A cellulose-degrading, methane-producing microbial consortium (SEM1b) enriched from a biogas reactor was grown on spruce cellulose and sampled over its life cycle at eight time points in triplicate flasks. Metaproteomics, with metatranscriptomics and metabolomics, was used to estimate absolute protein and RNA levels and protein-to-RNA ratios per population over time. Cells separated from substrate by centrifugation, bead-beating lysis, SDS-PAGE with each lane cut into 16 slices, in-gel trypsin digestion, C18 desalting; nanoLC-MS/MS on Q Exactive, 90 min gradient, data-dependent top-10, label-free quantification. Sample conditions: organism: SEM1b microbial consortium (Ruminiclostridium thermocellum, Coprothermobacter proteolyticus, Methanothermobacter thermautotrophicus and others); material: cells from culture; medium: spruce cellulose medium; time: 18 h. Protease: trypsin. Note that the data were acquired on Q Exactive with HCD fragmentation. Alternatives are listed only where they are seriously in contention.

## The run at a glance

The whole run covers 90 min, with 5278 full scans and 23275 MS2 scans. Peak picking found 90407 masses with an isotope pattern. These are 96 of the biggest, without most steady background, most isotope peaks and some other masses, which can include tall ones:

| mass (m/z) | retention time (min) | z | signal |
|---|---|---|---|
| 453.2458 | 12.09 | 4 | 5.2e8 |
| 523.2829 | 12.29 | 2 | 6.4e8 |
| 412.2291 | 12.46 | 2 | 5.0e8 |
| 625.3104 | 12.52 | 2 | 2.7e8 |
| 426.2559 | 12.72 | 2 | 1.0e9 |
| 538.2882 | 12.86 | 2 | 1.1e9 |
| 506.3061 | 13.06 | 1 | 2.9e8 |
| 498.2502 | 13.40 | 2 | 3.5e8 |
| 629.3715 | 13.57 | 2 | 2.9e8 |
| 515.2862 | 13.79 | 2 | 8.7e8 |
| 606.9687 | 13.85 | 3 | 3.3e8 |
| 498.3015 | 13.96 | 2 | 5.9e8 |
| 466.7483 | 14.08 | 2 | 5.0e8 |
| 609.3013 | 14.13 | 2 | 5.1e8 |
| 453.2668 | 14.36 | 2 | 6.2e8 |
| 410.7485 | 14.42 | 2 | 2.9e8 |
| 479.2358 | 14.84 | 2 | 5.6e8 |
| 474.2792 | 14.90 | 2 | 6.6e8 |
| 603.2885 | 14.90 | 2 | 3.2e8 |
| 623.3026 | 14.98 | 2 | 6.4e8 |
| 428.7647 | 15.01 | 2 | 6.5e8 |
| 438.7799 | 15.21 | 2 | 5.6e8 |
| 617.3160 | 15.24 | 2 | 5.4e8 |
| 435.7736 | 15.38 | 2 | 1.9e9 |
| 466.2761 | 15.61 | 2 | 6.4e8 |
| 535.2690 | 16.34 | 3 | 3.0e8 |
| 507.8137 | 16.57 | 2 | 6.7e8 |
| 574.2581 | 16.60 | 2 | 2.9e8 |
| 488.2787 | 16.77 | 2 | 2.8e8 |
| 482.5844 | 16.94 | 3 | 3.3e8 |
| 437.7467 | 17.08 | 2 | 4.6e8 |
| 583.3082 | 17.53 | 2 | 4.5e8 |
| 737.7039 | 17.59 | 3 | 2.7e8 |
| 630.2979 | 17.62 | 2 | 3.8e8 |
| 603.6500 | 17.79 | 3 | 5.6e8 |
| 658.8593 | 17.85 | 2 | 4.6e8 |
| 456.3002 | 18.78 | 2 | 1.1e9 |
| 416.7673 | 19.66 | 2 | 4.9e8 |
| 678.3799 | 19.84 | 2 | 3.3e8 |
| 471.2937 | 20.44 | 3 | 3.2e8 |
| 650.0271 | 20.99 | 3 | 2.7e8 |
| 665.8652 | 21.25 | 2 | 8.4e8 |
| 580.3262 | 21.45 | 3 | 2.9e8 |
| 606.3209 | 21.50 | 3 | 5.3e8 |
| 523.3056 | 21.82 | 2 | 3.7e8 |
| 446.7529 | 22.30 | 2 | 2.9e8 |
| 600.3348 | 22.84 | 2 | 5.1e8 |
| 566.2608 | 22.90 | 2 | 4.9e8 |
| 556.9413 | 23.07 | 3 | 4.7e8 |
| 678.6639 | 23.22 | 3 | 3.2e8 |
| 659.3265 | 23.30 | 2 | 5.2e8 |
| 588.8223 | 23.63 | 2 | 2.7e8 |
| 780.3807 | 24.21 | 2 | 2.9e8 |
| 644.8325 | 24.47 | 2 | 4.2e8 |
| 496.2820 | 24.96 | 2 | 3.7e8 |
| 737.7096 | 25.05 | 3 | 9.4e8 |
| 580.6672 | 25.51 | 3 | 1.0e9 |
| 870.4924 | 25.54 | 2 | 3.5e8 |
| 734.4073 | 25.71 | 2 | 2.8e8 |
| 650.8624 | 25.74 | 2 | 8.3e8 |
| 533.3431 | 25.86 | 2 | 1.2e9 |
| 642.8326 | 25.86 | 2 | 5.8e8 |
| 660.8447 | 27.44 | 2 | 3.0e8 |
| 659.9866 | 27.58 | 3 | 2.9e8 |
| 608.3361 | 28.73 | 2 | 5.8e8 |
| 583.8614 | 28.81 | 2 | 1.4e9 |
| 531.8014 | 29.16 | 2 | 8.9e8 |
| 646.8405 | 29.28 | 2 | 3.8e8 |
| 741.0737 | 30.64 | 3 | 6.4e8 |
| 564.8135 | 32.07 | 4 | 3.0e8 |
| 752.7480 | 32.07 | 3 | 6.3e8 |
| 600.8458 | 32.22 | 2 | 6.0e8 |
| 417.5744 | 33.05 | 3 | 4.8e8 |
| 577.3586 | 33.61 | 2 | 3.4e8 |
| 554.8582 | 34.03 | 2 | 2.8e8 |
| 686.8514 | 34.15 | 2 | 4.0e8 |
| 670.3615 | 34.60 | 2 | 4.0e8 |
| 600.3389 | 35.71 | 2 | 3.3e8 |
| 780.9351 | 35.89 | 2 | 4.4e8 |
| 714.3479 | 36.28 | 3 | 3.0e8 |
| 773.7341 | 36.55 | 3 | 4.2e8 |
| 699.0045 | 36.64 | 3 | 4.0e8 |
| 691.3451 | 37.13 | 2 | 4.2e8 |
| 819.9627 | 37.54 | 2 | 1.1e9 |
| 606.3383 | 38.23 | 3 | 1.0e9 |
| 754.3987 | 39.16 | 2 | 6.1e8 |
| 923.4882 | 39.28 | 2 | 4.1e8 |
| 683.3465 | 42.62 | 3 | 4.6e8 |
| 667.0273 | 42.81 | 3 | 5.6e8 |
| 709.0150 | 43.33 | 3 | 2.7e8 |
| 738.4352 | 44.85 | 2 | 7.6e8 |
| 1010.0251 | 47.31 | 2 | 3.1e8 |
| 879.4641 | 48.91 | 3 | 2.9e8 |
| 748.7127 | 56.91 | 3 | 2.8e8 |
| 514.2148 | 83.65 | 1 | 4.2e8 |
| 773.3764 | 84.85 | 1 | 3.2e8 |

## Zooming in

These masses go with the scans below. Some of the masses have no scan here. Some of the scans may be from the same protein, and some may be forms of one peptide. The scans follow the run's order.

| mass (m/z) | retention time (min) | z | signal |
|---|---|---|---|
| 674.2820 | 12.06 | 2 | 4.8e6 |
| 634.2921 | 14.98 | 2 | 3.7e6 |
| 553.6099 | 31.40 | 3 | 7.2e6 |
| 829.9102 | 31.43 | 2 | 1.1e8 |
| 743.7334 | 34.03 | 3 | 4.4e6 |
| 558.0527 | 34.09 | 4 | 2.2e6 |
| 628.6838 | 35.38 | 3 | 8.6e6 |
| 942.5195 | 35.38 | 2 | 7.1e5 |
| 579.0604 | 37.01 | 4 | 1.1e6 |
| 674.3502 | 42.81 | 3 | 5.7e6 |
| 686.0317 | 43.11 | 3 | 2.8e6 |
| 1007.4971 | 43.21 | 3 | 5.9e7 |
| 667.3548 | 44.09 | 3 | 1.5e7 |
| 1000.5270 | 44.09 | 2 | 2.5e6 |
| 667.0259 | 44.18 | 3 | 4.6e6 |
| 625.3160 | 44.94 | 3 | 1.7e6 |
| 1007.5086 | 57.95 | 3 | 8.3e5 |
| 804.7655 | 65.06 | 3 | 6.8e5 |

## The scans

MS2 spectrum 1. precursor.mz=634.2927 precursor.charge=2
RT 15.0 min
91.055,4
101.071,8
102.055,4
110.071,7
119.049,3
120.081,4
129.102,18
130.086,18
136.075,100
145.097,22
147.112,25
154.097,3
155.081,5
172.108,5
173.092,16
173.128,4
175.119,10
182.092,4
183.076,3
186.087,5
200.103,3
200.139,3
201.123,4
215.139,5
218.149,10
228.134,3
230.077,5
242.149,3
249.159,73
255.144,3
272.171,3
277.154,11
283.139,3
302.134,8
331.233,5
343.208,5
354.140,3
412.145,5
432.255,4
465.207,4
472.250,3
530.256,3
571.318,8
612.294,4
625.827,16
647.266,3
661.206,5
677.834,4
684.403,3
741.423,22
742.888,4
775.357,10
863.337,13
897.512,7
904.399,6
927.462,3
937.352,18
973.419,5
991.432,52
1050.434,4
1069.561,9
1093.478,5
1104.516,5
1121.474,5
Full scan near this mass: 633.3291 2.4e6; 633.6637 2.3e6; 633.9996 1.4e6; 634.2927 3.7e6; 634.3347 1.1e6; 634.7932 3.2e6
Peaks accounted for: 147.11 is y(1) +K, 218.15 is y(2) +A, 331.23 is y(3) +L, 612.29 is y(6) +GSD[+21.9819], 775.36 is y(7) +Y, 904.40 is y(8) +E, 991.43 is y(9) +S, 1104.52 is y(10) +I, 277.15 is b(2) +YI, 937.35 is b(8), 1050.43 is b(9) +L, 1121.47 is b(10) +A, 129.10 is y(1)-H2O, 130.09 is y(1)-NH3, 200.14 is y(2)-H2O, 201.12 is y(2)-NH3, 973.42 is y(9)-H2O, 249.16 is a(2), 1093.48 is a(10), 102.06 is immonium E, 136.08 is immonium Y
Possible identities:
1) YISEYGSDLAK + a sodium ion in place of a proton (+21.982 Da) (site open) (strong)

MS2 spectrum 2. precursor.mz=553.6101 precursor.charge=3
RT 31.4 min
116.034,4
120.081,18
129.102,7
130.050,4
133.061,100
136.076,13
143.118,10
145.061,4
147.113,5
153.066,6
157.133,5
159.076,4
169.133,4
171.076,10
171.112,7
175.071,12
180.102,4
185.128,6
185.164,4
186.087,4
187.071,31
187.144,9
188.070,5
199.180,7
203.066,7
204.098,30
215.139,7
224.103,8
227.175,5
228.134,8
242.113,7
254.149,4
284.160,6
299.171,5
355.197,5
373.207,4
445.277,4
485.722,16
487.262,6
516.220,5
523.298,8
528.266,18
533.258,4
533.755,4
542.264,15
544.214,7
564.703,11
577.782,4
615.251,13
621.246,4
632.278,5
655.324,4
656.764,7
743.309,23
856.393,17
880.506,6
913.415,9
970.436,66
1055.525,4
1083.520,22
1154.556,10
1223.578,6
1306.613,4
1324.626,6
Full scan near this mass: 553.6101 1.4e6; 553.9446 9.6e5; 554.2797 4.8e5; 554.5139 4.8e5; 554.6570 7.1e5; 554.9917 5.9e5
Peaks accounted for: 133.06 is y(1) +N, 204.10 is y(2) +A, 203.07 is b(2) +DS, 544.21 is b(5) +FGH, 615.25 is b(6) +A, 743.31 is b(7) +Q, 856.39 is b(8) +L, 913.42 is b(9) +G, 970.44 is b(10) +G, 485.72 is b(10)(2+), 1083.52 is b(11) +L, 542.26 is b(11)(2+), 1154.56 is b(12) +A, 577.78 is b(12)(2+), 116.03 is y(1)-NH3, 186.09 is y(2)-H2O, 187.07 is y(2)-NH3, 299.17 is y(3)-H2O, 533.26 is b(11)-H2O(2+), 533.76 is b(11)-NH3(2+), 1223.58 is b(13)-H2O, 1324.63 is b(14)-H2O, 175.07 is a(2), 516.22 is a(5), 1055.53 is a(11), 143.12 is internal LG-CO, 157.13 is internal LA-CO, 159.08 is internal AS, 171.11 is internal LG, 185.13 is internal LA, 187.14 is internal TL-CO, 215.14 is internal TL, 228.13 is internal LGG, 373.21 is internal LAST, 120.08 is immonium F
Possible identities:
1) DSFGHAQLGGLASTLAN (very strong)

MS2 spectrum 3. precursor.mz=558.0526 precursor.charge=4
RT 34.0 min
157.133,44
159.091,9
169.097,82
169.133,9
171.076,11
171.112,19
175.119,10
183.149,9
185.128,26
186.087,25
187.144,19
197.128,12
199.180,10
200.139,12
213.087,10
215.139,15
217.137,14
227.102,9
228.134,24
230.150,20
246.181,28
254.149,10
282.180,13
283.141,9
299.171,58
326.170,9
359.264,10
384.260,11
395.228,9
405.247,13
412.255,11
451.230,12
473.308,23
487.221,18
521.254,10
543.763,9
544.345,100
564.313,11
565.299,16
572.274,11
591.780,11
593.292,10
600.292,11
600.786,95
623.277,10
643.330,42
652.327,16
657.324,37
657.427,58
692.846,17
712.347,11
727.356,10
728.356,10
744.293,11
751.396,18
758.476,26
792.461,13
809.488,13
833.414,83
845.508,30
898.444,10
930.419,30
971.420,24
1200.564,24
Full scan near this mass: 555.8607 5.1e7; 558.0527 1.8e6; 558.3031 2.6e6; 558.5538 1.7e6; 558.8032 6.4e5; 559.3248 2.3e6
Peaks accounted for: 246.18 is y(2) +VK, 359.26 is y(3) +I, 473.31 is y(4) +N, 544.35 is y(5) +A, 657.43 is y(6) +L, 758.48 is y(7) +T, 845.51 is y(8) +S, 230.15 is b(2) +TK, 487.22 is b(9)(2+), 543.76 is b(10)(2+) +L, 572.27 is b(11)(2+) +G, 1200.56 is b(12) +G, 600.79 is b(12)(2+), 657.32 is b(13)(2+) +L, 692.85 is b(14)(2+) +A, 591.78 is b(12)-H2O(2+), 727.36 is b(15)-H2O(2+), 228.13 is internal LGG, 299.17 is internal LAN, 412.26 is internal LANI, 451.23 is internal HAQ[+0.9840]L
Possible identities:
1) TKDSFGHAQ[+0.9840]LGGLASTLANIVK (strong)

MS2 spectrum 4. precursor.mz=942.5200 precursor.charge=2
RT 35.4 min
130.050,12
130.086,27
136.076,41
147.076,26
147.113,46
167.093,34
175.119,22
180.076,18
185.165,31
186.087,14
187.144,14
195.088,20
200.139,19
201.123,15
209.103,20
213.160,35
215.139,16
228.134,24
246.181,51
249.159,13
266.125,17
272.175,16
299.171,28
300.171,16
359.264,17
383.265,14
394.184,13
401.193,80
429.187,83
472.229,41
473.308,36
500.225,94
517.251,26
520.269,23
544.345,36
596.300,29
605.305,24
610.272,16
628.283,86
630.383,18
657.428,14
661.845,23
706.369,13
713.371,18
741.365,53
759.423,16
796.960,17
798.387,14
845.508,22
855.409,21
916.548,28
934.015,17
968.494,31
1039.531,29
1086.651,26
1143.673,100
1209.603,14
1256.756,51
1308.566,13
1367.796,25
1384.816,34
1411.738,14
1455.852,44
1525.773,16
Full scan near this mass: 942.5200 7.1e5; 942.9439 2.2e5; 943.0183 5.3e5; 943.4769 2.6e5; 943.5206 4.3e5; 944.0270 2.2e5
Relative to scan 3, the neutral mass is about 345.16 Da lighter. Shared peaks include that scan's y(2), y(3), y(4), y(5), y(6) and y(8). Moved by the same mass, divided by the ion's charge: that scan's b(12) to 855.41 (b(9) here), b(14)(2+) to 520.27 (b(11)(2+) here).
Peaks accounted for: 147.11 is y(1) +K, 246.18 is y(2) +V, 359.26 is y(3) +I, 473.31 is y(4) +N, 544.35 is y(5) +A, 657.43 is y(6) +L, 845.51 is y(8) +ST, 916.55 is y(9) +A, 1086.65 is y(11) +GL, 1143.67 is y(12) +G, 1256.76 is y(13) +L, 1384.82 is y(14) +Q, 1455.85 is y(15) +A, 796.96 is y(16)(2+) +H, 429.19 is b(4), 500.23 is b(5) +A, 628.28 is b(6) +Q, 741.37 is b(7) +L, 798.39 is b(8) +G, 855.41 is b(9) +G, 968.49 is b(10) +L, 1039.53 is b(11) +A, 520.27 is b(11)(2+), 1411.74 is b(15), 706.37 is b(15)(2+), 1525.77 is b(16) +N, 130.09 is y(1)-NH3, 1367.80 is y(14)-NH3, 610.27 is b(6)-H2O, 1209.60 is b(13)-H2O, 605.31 is b(13)-H2O(2+), 661.85 is b(14)-H2O(2+), 401.19 is a(4), 472.23 is a(5), 713.37 is a(7), 934.02 is prec-NH3(2+), 167.09 is internal GH-CO, 185.17 is internal IV-CO, 186.09 is internal AN, 187.14 is internal TL-CO, 195.09 is internal GH, 200.14 is internal NI-CO, 209.10 is internal HA, 213.16 is internal IV, 215.14 is internal TL, 228.13 is internal NI, 266.13 is internal GHA, 299.17 is internal QLG, 394.18 is internal GHAQ
Possible identities:
1) SFGHAQLGGLASTLANIVK (very strong)

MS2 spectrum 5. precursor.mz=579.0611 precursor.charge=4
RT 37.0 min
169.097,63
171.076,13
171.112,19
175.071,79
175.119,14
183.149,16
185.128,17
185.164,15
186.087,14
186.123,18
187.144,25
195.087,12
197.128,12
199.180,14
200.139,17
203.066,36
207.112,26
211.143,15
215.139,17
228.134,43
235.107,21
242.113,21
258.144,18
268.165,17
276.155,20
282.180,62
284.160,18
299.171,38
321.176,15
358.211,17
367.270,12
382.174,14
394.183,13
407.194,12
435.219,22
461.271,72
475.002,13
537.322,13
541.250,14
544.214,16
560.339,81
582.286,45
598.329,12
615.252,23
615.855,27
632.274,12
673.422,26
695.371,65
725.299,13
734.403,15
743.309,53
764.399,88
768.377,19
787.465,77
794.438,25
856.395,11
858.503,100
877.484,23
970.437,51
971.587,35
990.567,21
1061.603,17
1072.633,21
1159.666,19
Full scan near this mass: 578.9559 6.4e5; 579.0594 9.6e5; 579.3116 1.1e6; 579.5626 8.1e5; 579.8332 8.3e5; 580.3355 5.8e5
Relative to scan 2, the neutral mass is about 654.41 Da heavier. The peaks in common include that scan's b(2), b(5), b(6), b(7), b(8) and b(10). Moved by the same mass: scan 2's y(1) to 787.47 (y(6) here), y(2) to 858.50 (y(7) here).
Peaks accounted for: 276.16 is y(2) +EK, 461.27 is y(3) +K[+57.0215], 560.34 is y(4) +V, 673.42 is y(5) +I, 787.47 is y(6) +N, 858.50 is y(7) +A, 971.59 is y(8) +L, 1072.63 is y(9) +T, 1159.67 is y(10) +S, 615.86 is y(11)(2+) +A, 203.07 is b(2) +DS, 544.21 is b(5) +FGH, 615.25 is b(6) +A, 743.31 is b(7) +Q, 856.40 is b(8) +L, 970.44 is b(10) +GG, 258.14 is y(2)-H2O, 725.30 is b(7)-H2O, 175.07 is a(2), 171.11 is internal LG, 185.13 is internal LA, 186.09 is internal AN, 187.14 is internal TL-CO, 195.09 is internal GH, 197.13 is internal TL-H2O, 200.14 is internal NI-CO, 207.11 is internal SF-CO, 215.14 is internal TL, 228.13 is internal NI, 235.11 is internal SF, 299.17 is internal QLG, 394.18 is internal GHAQ
Possible identities:
1) DSFGHAQLGGLASTLANIVK[+57.0215]EK (strong)

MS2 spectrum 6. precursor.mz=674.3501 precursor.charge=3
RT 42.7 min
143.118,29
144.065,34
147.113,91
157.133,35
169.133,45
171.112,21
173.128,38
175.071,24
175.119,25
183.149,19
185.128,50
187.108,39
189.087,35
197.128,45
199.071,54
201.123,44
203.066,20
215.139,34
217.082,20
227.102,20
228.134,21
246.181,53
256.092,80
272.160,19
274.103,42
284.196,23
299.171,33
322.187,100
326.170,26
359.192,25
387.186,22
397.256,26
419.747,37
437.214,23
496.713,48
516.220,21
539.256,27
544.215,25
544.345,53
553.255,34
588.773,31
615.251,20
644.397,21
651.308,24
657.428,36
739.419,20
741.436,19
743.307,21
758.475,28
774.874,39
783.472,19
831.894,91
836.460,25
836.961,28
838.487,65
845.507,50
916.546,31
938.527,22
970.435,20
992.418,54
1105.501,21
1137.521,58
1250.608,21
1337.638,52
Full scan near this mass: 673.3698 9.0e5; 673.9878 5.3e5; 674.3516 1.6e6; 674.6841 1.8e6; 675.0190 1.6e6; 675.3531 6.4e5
Peaks accounted for: nothing assigned
Possible identities: none found

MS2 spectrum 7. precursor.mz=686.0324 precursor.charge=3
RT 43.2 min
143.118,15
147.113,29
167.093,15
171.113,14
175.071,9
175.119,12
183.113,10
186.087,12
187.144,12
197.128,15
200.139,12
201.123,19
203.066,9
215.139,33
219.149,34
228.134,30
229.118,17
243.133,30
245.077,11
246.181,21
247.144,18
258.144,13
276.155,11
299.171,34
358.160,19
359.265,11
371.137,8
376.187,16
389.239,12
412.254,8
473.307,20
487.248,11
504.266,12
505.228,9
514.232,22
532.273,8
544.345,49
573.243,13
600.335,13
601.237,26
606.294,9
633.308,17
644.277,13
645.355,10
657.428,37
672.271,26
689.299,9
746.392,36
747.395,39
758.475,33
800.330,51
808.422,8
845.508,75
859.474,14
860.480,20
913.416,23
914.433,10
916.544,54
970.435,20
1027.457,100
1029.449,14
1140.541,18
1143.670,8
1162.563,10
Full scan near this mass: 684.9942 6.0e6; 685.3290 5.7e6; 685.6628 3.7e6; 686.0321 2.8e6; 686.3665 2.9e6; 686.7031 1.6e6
Compared with scan 4, the neutral mass is about 172.05 Da heavier. Recurring here: scan 4's y(2), y(3), y(4), y(5), y(6), y(8), y(9) and y(12). Moved by the same mass: that scan's b(4) to 601.24 (b(5) here), b(5) to 672.27 (b(6) here), b(6) to 800.33 (b(7) here), b(7) to 913.42 (b(8) here), b(8) to 970.44 (b(9) here).
Peaks accounted for: 147.11 is y(1) +K, 246.18 is y(2) +V, 359.27 is y(3) +I, 473.31 is y(4) +N, 544.35 is y(5) +A, 657.43 is y(6) +L, 758.48 is y(7) +T, 845.51 is y(8) +S, 916.54 is y(9) +A, 1143.67 is y(12) +GGL, 203.07 is b(2) +DS, 601.24 is b(5) +FGH[+57.0215], 672.27 is b(6) +A, 800.33 is b(7) +Q, 913.42 is b(8) +L, 970.44 is b(9) +G, 1027.46 is b(10) +G, 514.23 is b(10)(2+), 1140.54 is b(11) +L, 606.29 is b(12)(2+) +A, 505.23 is b(10)-H2O(2+), 175.07 is a(2), 573.24 is a(5), 644.28 is a(6), 143.12 is internal LG-CO, 171.11 is internal LG, 186.09 is internal AN, 187.14 is internal TL-CO, 197.13 is internal TL-H2O, 200.14 is internal NI-CO, 215.14 is internal TL, 228.13 is internal NI, 299.17 is internal QLG, 412.25 is internal LANI
Possible identities:
1) DSFGH[+57.0215]AQLGGLASTLANIVK (moderate)

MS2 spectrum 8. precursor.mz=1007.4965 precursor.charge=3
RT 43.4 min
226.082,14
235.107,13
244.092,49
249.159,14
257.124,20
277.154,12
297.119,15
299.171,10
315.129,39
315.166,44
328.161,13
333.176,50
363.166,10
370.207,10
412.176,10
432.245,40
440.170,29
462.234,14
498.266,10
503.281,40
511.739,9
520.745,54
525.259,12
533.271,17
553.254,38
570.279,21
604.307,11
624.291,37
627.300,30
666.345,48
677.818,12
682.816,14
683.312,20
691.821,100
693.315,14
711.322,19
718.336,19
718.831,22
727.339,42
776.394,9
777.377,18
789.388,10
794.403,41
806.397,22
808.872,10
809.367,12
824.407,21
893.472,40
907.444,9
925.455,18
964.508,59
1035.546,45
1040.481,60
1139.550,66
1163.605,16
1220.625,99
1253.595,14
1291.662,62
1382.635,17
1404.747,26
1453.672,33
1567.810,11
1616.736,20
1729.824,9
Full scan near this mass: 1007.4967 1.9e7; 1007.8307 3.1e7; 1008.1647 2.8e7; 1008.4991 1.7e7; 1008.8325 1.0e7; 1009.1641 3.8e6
Peaks accounted for: 333.18 is y(3) +EGK, 432.25 is y(4) +V, 503.28 is y(5) +A, 666.35 is y(6) +Y, 794.40 is y(7) +Q, 893.47 is y(8) +V, 964.51 is y(9) +A, 1035.55 is y(10) +A, 1163.61 is y(11) +Q, 1220.63 is y(12) +G, 1291.66 is y(13) +A, 1404.75 is y(14) +L, 1567.81 is y(15) +Y, 553.25 is b(5), 624.29 is b(6) +A, 711.32 is b(7) +S, 824.41 is b(8) +L, 925.46 is b(9) +T, 1040.48 is b(10) +D, 520.75 is b(10)(2+), 1139.55 is b(11) +V, 570.28 is b(11)(2+), 1253.60 is b(12) +N, 627.30 is b(12)(2+), 1382.64 is b(13) +E, 691.82 is b(13)(2+), 1453.67 is b(14) +A, 727.34 is b(14)(2+), 1616.74 is b(15) +Y, 808.87 is b(15)(2+), 1729.82 is b(16) +L, 315.17 is y(3)-H2O, 776.39 is y(7)-H2O, 777.38 is y(7)-NH3, 693.32 is b(7)-H2O, 806.40 is b(8)-H2O, 907.44 is b(9)-H2O, 511.74 is b(10)-H2O(2+), 682.82 is b(13)-H2O(2+), 683.31 is b(13)-NH3(2+), 718.34 is b(14)-H2O(2+), 718.83 is b(14)-NH3(2+), 525.26 is a(5), 226.08 is internal NE-H2O, 235.11 is internal AY, 244.09 is internal NE, 249.16 is internal YL-CO, 257.12 is internal AGQ, 277.15 is internal YL, 297.12 is internal NEA-H2O, 299.17 is internal AVQ, 315.13 is internal NEA, 328.16 is internal AGQA, 363.17 is internal QYA, 370.21 is internal LAGQ, 462.23 is internal AVQY, 809.37 is b(15)(2+)+i
Possible identities:
1) C[+71.0371]AAHVASLTDVNEAYLAGQAAVQYAVEGK (moderate)

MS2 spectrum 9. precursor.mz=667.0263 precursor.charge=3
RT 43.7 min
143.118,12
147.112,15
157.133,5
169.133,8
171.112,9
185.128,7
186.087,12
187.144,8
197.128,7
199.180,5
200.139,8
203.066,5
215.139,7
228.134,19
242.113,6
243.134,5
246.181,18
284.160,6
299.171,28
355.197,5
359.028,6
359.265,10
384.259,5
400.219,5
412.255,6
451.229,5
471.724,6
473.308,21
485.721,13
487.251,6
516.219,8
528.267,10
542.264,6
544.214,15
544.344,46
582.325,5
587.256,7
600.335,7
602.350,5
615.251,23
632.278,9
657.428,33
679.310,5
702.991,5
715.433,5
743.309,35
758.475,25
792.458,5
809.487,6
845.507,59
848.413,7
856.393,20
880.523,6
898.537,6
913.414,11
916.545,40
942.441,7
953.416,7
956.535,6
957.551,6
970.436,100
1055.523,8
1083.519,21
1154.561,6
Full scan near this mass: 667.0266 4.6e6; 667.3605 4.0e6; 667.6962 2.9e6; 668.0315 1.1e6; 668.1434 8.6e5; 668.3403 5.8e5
Relative to scan 4, this peptide measures about 115.03 Da heavier. The peaks in common include that scan's y(1), y(2), y(3), y(4), y(5), y(6), y(8) and y(9). Moved by the same mass: that scan's b(4) to 544.21 (b(5) here), b(5) to 615.25 (b(6) here), b(6) to 743.31 (b(7) here), b(7) to 856.39 (b(8) here), b(8) to 913.41 (b(9) here).
Peaks accounted for: 147.11 is y(1) +K, 246.18 is y(2) +V, 359.27 is y(3) +I, 473.31 is y(4) +N, 544.34 is y(5) +A, 657.43 is y(6) +L, 758.48 is y(7) +T, 845.51 is y(8) +S, 916.55 is y(9) +A, 203.07 is b(2) +DS, 544.21 is b(5) +FGH, 615.25 is b(6) +A, 743.31 is b(7) +Q, 856.39 is b(8) +L, 913.41 is b(9) +G, 970.44 is b(10) +G, 485.72 is b(10)(2+), 1083.52 is b(11) +L, 542.26 is b(11)(2+), 1154.56 is b(12) +A, 898.54 is y(9)-H2O, 953.42 is b(10)-NH3, 516.22 is a(5), 587.26 is a(6), 942.44 is a(10), 1055.52 is a(11), 143.12 is internal LG-CO, 157.13 is internal LA-CO, 171.11 is internal LG, 185.13 is internal LA, 186.09 is internal AN, 187.14 is internal TL-CO, 197.13 is internal TL-H2O, 200.14 is internal NI-CO, 215.14 is internal TL, 228.13 is internal NI, 299.17 is internal QLG, 400.22 is internal TLAN, 412.26 is internal LANI
Possible identities:
1) DSFGHAQLGGLASTLANIVK (very strong)

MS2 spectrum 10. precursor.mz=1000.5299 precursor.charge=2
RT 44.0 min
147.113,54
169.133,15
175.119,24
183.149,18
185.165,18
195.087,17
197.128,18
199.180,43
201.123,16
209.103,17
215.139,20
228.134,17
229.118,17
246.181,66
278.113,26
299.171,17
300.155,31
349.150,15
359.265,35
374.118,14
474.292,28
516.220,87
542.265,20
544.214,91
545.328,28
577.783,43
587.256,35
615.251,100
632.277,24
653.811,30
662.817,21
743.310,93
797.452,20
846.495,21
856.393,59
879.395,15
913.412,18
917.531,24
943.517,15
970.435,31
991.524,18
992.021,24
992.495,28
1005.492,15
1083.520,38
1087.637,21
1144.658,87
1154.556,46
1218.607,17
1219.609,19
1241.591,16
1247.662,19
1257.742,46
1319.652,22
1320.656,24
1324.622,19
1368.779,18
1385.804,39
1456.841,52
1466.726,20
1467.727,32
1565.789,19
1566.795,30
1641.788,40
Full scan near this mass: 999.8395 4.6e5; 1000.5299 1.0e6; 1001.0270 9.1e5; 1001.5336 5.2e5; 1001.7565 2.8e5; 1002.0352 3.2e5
Relative to scan 9, this peptide measures about 0.99 Da heavier. Recurring here: that scan's b(9), b(10), b(11), b(11)(2+), b(12), y(1), y(2) and y(3). Shifted by that mass: scan 9's y(4) to 474.29, y(5) to 545.33, y(8) to 846.50, y(9) to 917.53.
Peaks accounted for: 147.11 is y(1) +K, 246.18 is y(2) +V, 359.27 is y(3) +I, 474.29 is y(4) +N[+0.9840], 545.33 is y(5) +A, 846.50 is y(8) +STL, 917.53 is y(9) +A, 1087.64 is y(11) +GL, 1144.66 is y(12) +G, 1257.74 is y(13) +L, 1385.80 is y(14) +Q, 1456.84 is y(15) +A, 797.45 is y(16)(2+) +H, 544.21 is b(5), 615.25 is b(6) +A, 743.31 is b(7) +Q, 856.39 is b(8) +L, 913.41 is b(9) +G, 970.44 is b(10) +G, 1083.52 is b(11) +L, 542.27 is b(11)(2+), 1154.56 is b(12) +A, 577.78 is b(12)(2+), 1241.59 is b(13) +S, 1641.79 is b(17), 1368.78 is y(14)-NH3, 1324.62 is b(14)-H2O, 662.82 is b(14)-H2O(2+), 516.22 is a(5), 587.26 is a(6), 991.52 is prec-H2O(2+), 992.02 is prec-NH3(2+), 195.09 is internal GH, 197.13 is internal TL-H2O, 201.12 is internal N[+0.9840]I-CO, 209.10 is internal HA, 215.14 is internal TL, 228.13 is internal LGG, 229.12 is internal N[+0.9840]I, 299.17 is internal QLG, 300.16 is internal LAN[+0.9840]
Possible identities:
1) DSFGHAQLGGLASTLAN[+0.9840]IVK (very strong)

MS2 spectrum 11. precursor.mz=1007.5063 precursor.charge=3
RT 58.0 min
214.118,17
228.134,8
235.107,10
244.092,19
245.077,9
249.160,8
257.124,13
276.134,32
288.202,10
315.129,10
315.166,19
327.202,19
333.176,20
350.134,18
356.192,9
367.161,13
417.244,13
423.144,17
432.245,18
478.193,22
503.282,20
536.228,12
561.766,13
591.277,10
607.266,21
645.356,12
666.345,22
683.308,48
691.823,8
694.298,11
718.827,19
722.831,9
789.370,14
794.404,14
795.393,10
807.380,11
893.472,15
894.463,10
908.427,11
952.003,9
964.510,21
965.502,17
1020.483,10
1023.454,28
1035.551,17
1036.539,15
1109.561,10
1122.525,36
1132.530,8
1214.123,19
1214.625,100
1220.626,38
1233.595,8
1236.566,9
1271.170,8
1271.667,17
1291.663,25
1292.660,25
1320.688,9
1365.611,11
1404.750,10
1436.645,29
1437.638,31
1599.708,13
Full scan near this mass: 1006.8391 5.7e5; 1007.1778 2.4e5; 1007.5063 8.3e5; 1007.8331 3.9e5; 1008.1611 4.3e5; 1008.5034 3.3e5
Peaks accounted for: nothing assigned
Possible identities: no peptide assigned

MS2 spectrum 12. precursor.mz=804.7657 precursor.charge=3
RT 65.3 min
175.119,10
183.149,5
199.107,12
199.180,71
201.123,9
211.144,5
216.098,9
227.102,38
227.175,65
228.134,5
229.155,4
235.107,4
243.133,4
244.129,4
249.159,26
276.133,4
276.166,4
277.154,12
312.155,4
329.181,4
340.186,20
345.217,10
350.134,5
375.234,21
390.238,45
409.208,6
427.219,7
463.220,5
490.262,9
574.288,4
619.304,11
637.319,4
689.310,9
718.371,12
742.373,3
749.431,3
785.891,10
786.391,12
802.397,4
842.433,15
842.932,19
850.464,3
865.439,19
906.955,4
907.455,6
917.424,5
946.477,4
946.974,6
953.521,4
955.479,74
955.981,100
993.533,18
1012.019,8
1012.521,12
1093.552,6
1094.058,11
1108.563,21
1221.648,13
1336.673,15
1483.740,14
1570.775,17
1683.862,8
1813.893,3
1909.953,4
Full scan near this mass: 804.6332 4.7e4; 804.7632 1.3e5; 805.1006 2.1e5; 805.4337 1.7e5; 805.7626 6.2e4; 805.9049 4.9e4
Peaks accounted for: 175.12 is y(1) +R, 276.17 is y(2) +T, 375.23 is y(3) +V, 490.26 is y(4) +D, 619.30 is y(5) +E, 718.37 is y(6) +V, 865.44 is y(7) +F, 993.53 is y(8) +K, 1108.56 is y(9) +D, 1221.65 is y(10) +I, 1336.67 is y(11) +D, 1483.74 is y(12) +F, 742.37 is y(12)(2+), 1570.78 is y(13) +S, 785.89 is y(13)(2+), 1683.86 is y(14) +L, 842.43 is y(14)(2+), 906.96 is y(15)(2+) +E, 1909.95 is y(16) +P, 955.48 is y(16)(2+), 1012.02 is y(17)(2+) +L, 1093.55 is y(18)(2+) +Y, 227.18 is b(2) +LI, 390.24 is b(3) +Y, 946.48 is y(16)-H2O(2+), 946.97 is y(16)-NH3(2+), 199.18 is a(2), 183.15 is internal LP-CO, 199.11 is internal PE-CO, 201.12 is internal LS, 211.14 is internal LP, 227.10 is internal PE, 235.11 is internal SF, 243.13 is internal EL, 244.13 is internal DK, 249.16 is internal IY-CO, 277.15 is internal IY, 340.19 is internal LPE, 350.13 is internal SFD, 427.22 is internal PELS, 463.22 is internal LSFD, 574.29 is internal PELSF, 689.31 is internal PELSFD, 786.39 is y(13)(2+)+i, 842.93 is y(14)(2+)+i, 907.46 is y(15)(2+)+i, 955.98 is y(16)(2+)+i, 1012.52 is y(17)(2+)+i, 1094.06 is y(18)(2+)+i
Possible identities:
1) LIYLPELSFDIDKFVEDVTR (very strong)

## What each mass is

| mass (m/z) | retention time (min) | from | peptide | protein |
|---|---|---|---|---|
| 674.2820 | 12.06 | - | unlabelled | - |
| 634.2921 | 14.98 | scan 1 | YISEYGSDLAK, carrying a sodium ion in place of a proton (+21.982 Da) at an undetermined site | pfp |
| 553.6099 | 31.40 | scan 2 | DSFGHAQLGGLASTLAN | pfp |
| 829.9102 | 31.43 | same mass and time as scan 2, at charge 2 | DSFGHAQLGGLASTLAN | pfp |
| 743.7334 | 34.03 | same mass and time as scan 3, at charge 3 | TKDSFGHAQ[+0.9840]LGGLASTLANIVK | pfp |
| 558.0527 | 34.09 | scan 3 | TKDSFGHAQ[+0.9840]LGGLASTLANIVK | pfp |
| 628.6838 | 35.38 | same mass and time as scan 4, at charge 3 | SFGHAQLGGLASTLANIVK | pfp |
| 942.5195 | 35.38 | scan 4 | SFGHAQLGGLASTLANIVK | pfp |
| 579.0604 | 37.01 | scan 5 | DSFGHAQLGGLASTLANIVK[+57.0215]EK | pfp |
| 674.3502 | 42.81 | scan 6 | unlabelled | - |
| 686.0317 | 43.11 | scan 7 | DSFGH[+57.0215]AQLGGLASTLANIVK (uncertain) | pfp, if the peptide is right |
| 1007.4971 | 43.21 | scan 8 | C[+71.0371]AAHVASLTDVNEAYLAGQAAVQYAVEGK (uncertain) | pfp, if the peptide is right |
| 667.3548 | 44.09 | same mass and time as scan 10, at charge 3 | DSFGHAQLGGLASTLAN[+0.9840]IVK | pfp |
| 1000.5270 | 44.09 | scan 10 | DSFGHAQLGGLASTLAN[+0.9840]IVK | pfp |
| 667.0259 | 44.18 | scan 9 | DSFGHAQLGGLASTLANIVK | pfp |
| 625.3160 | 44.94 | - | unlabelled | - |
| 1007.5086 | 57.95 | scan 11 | unlabelled | - |
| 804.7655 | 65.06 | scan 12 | LIYLPELSFDIDKFVEDVTR | pfp |

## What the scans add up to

- Scans 1, 2, 3, 4, 5, 9, 10 and 12: 7 peptides of Pyrophosphate--fructose 6-phosphate 1-phosphotransferase (pfp, A3DCA6, Acetivibrio thermocellus). These scans cover residues 212-231 and 254-288 of its 415 residues. Scans 7 and 8 may belong here too.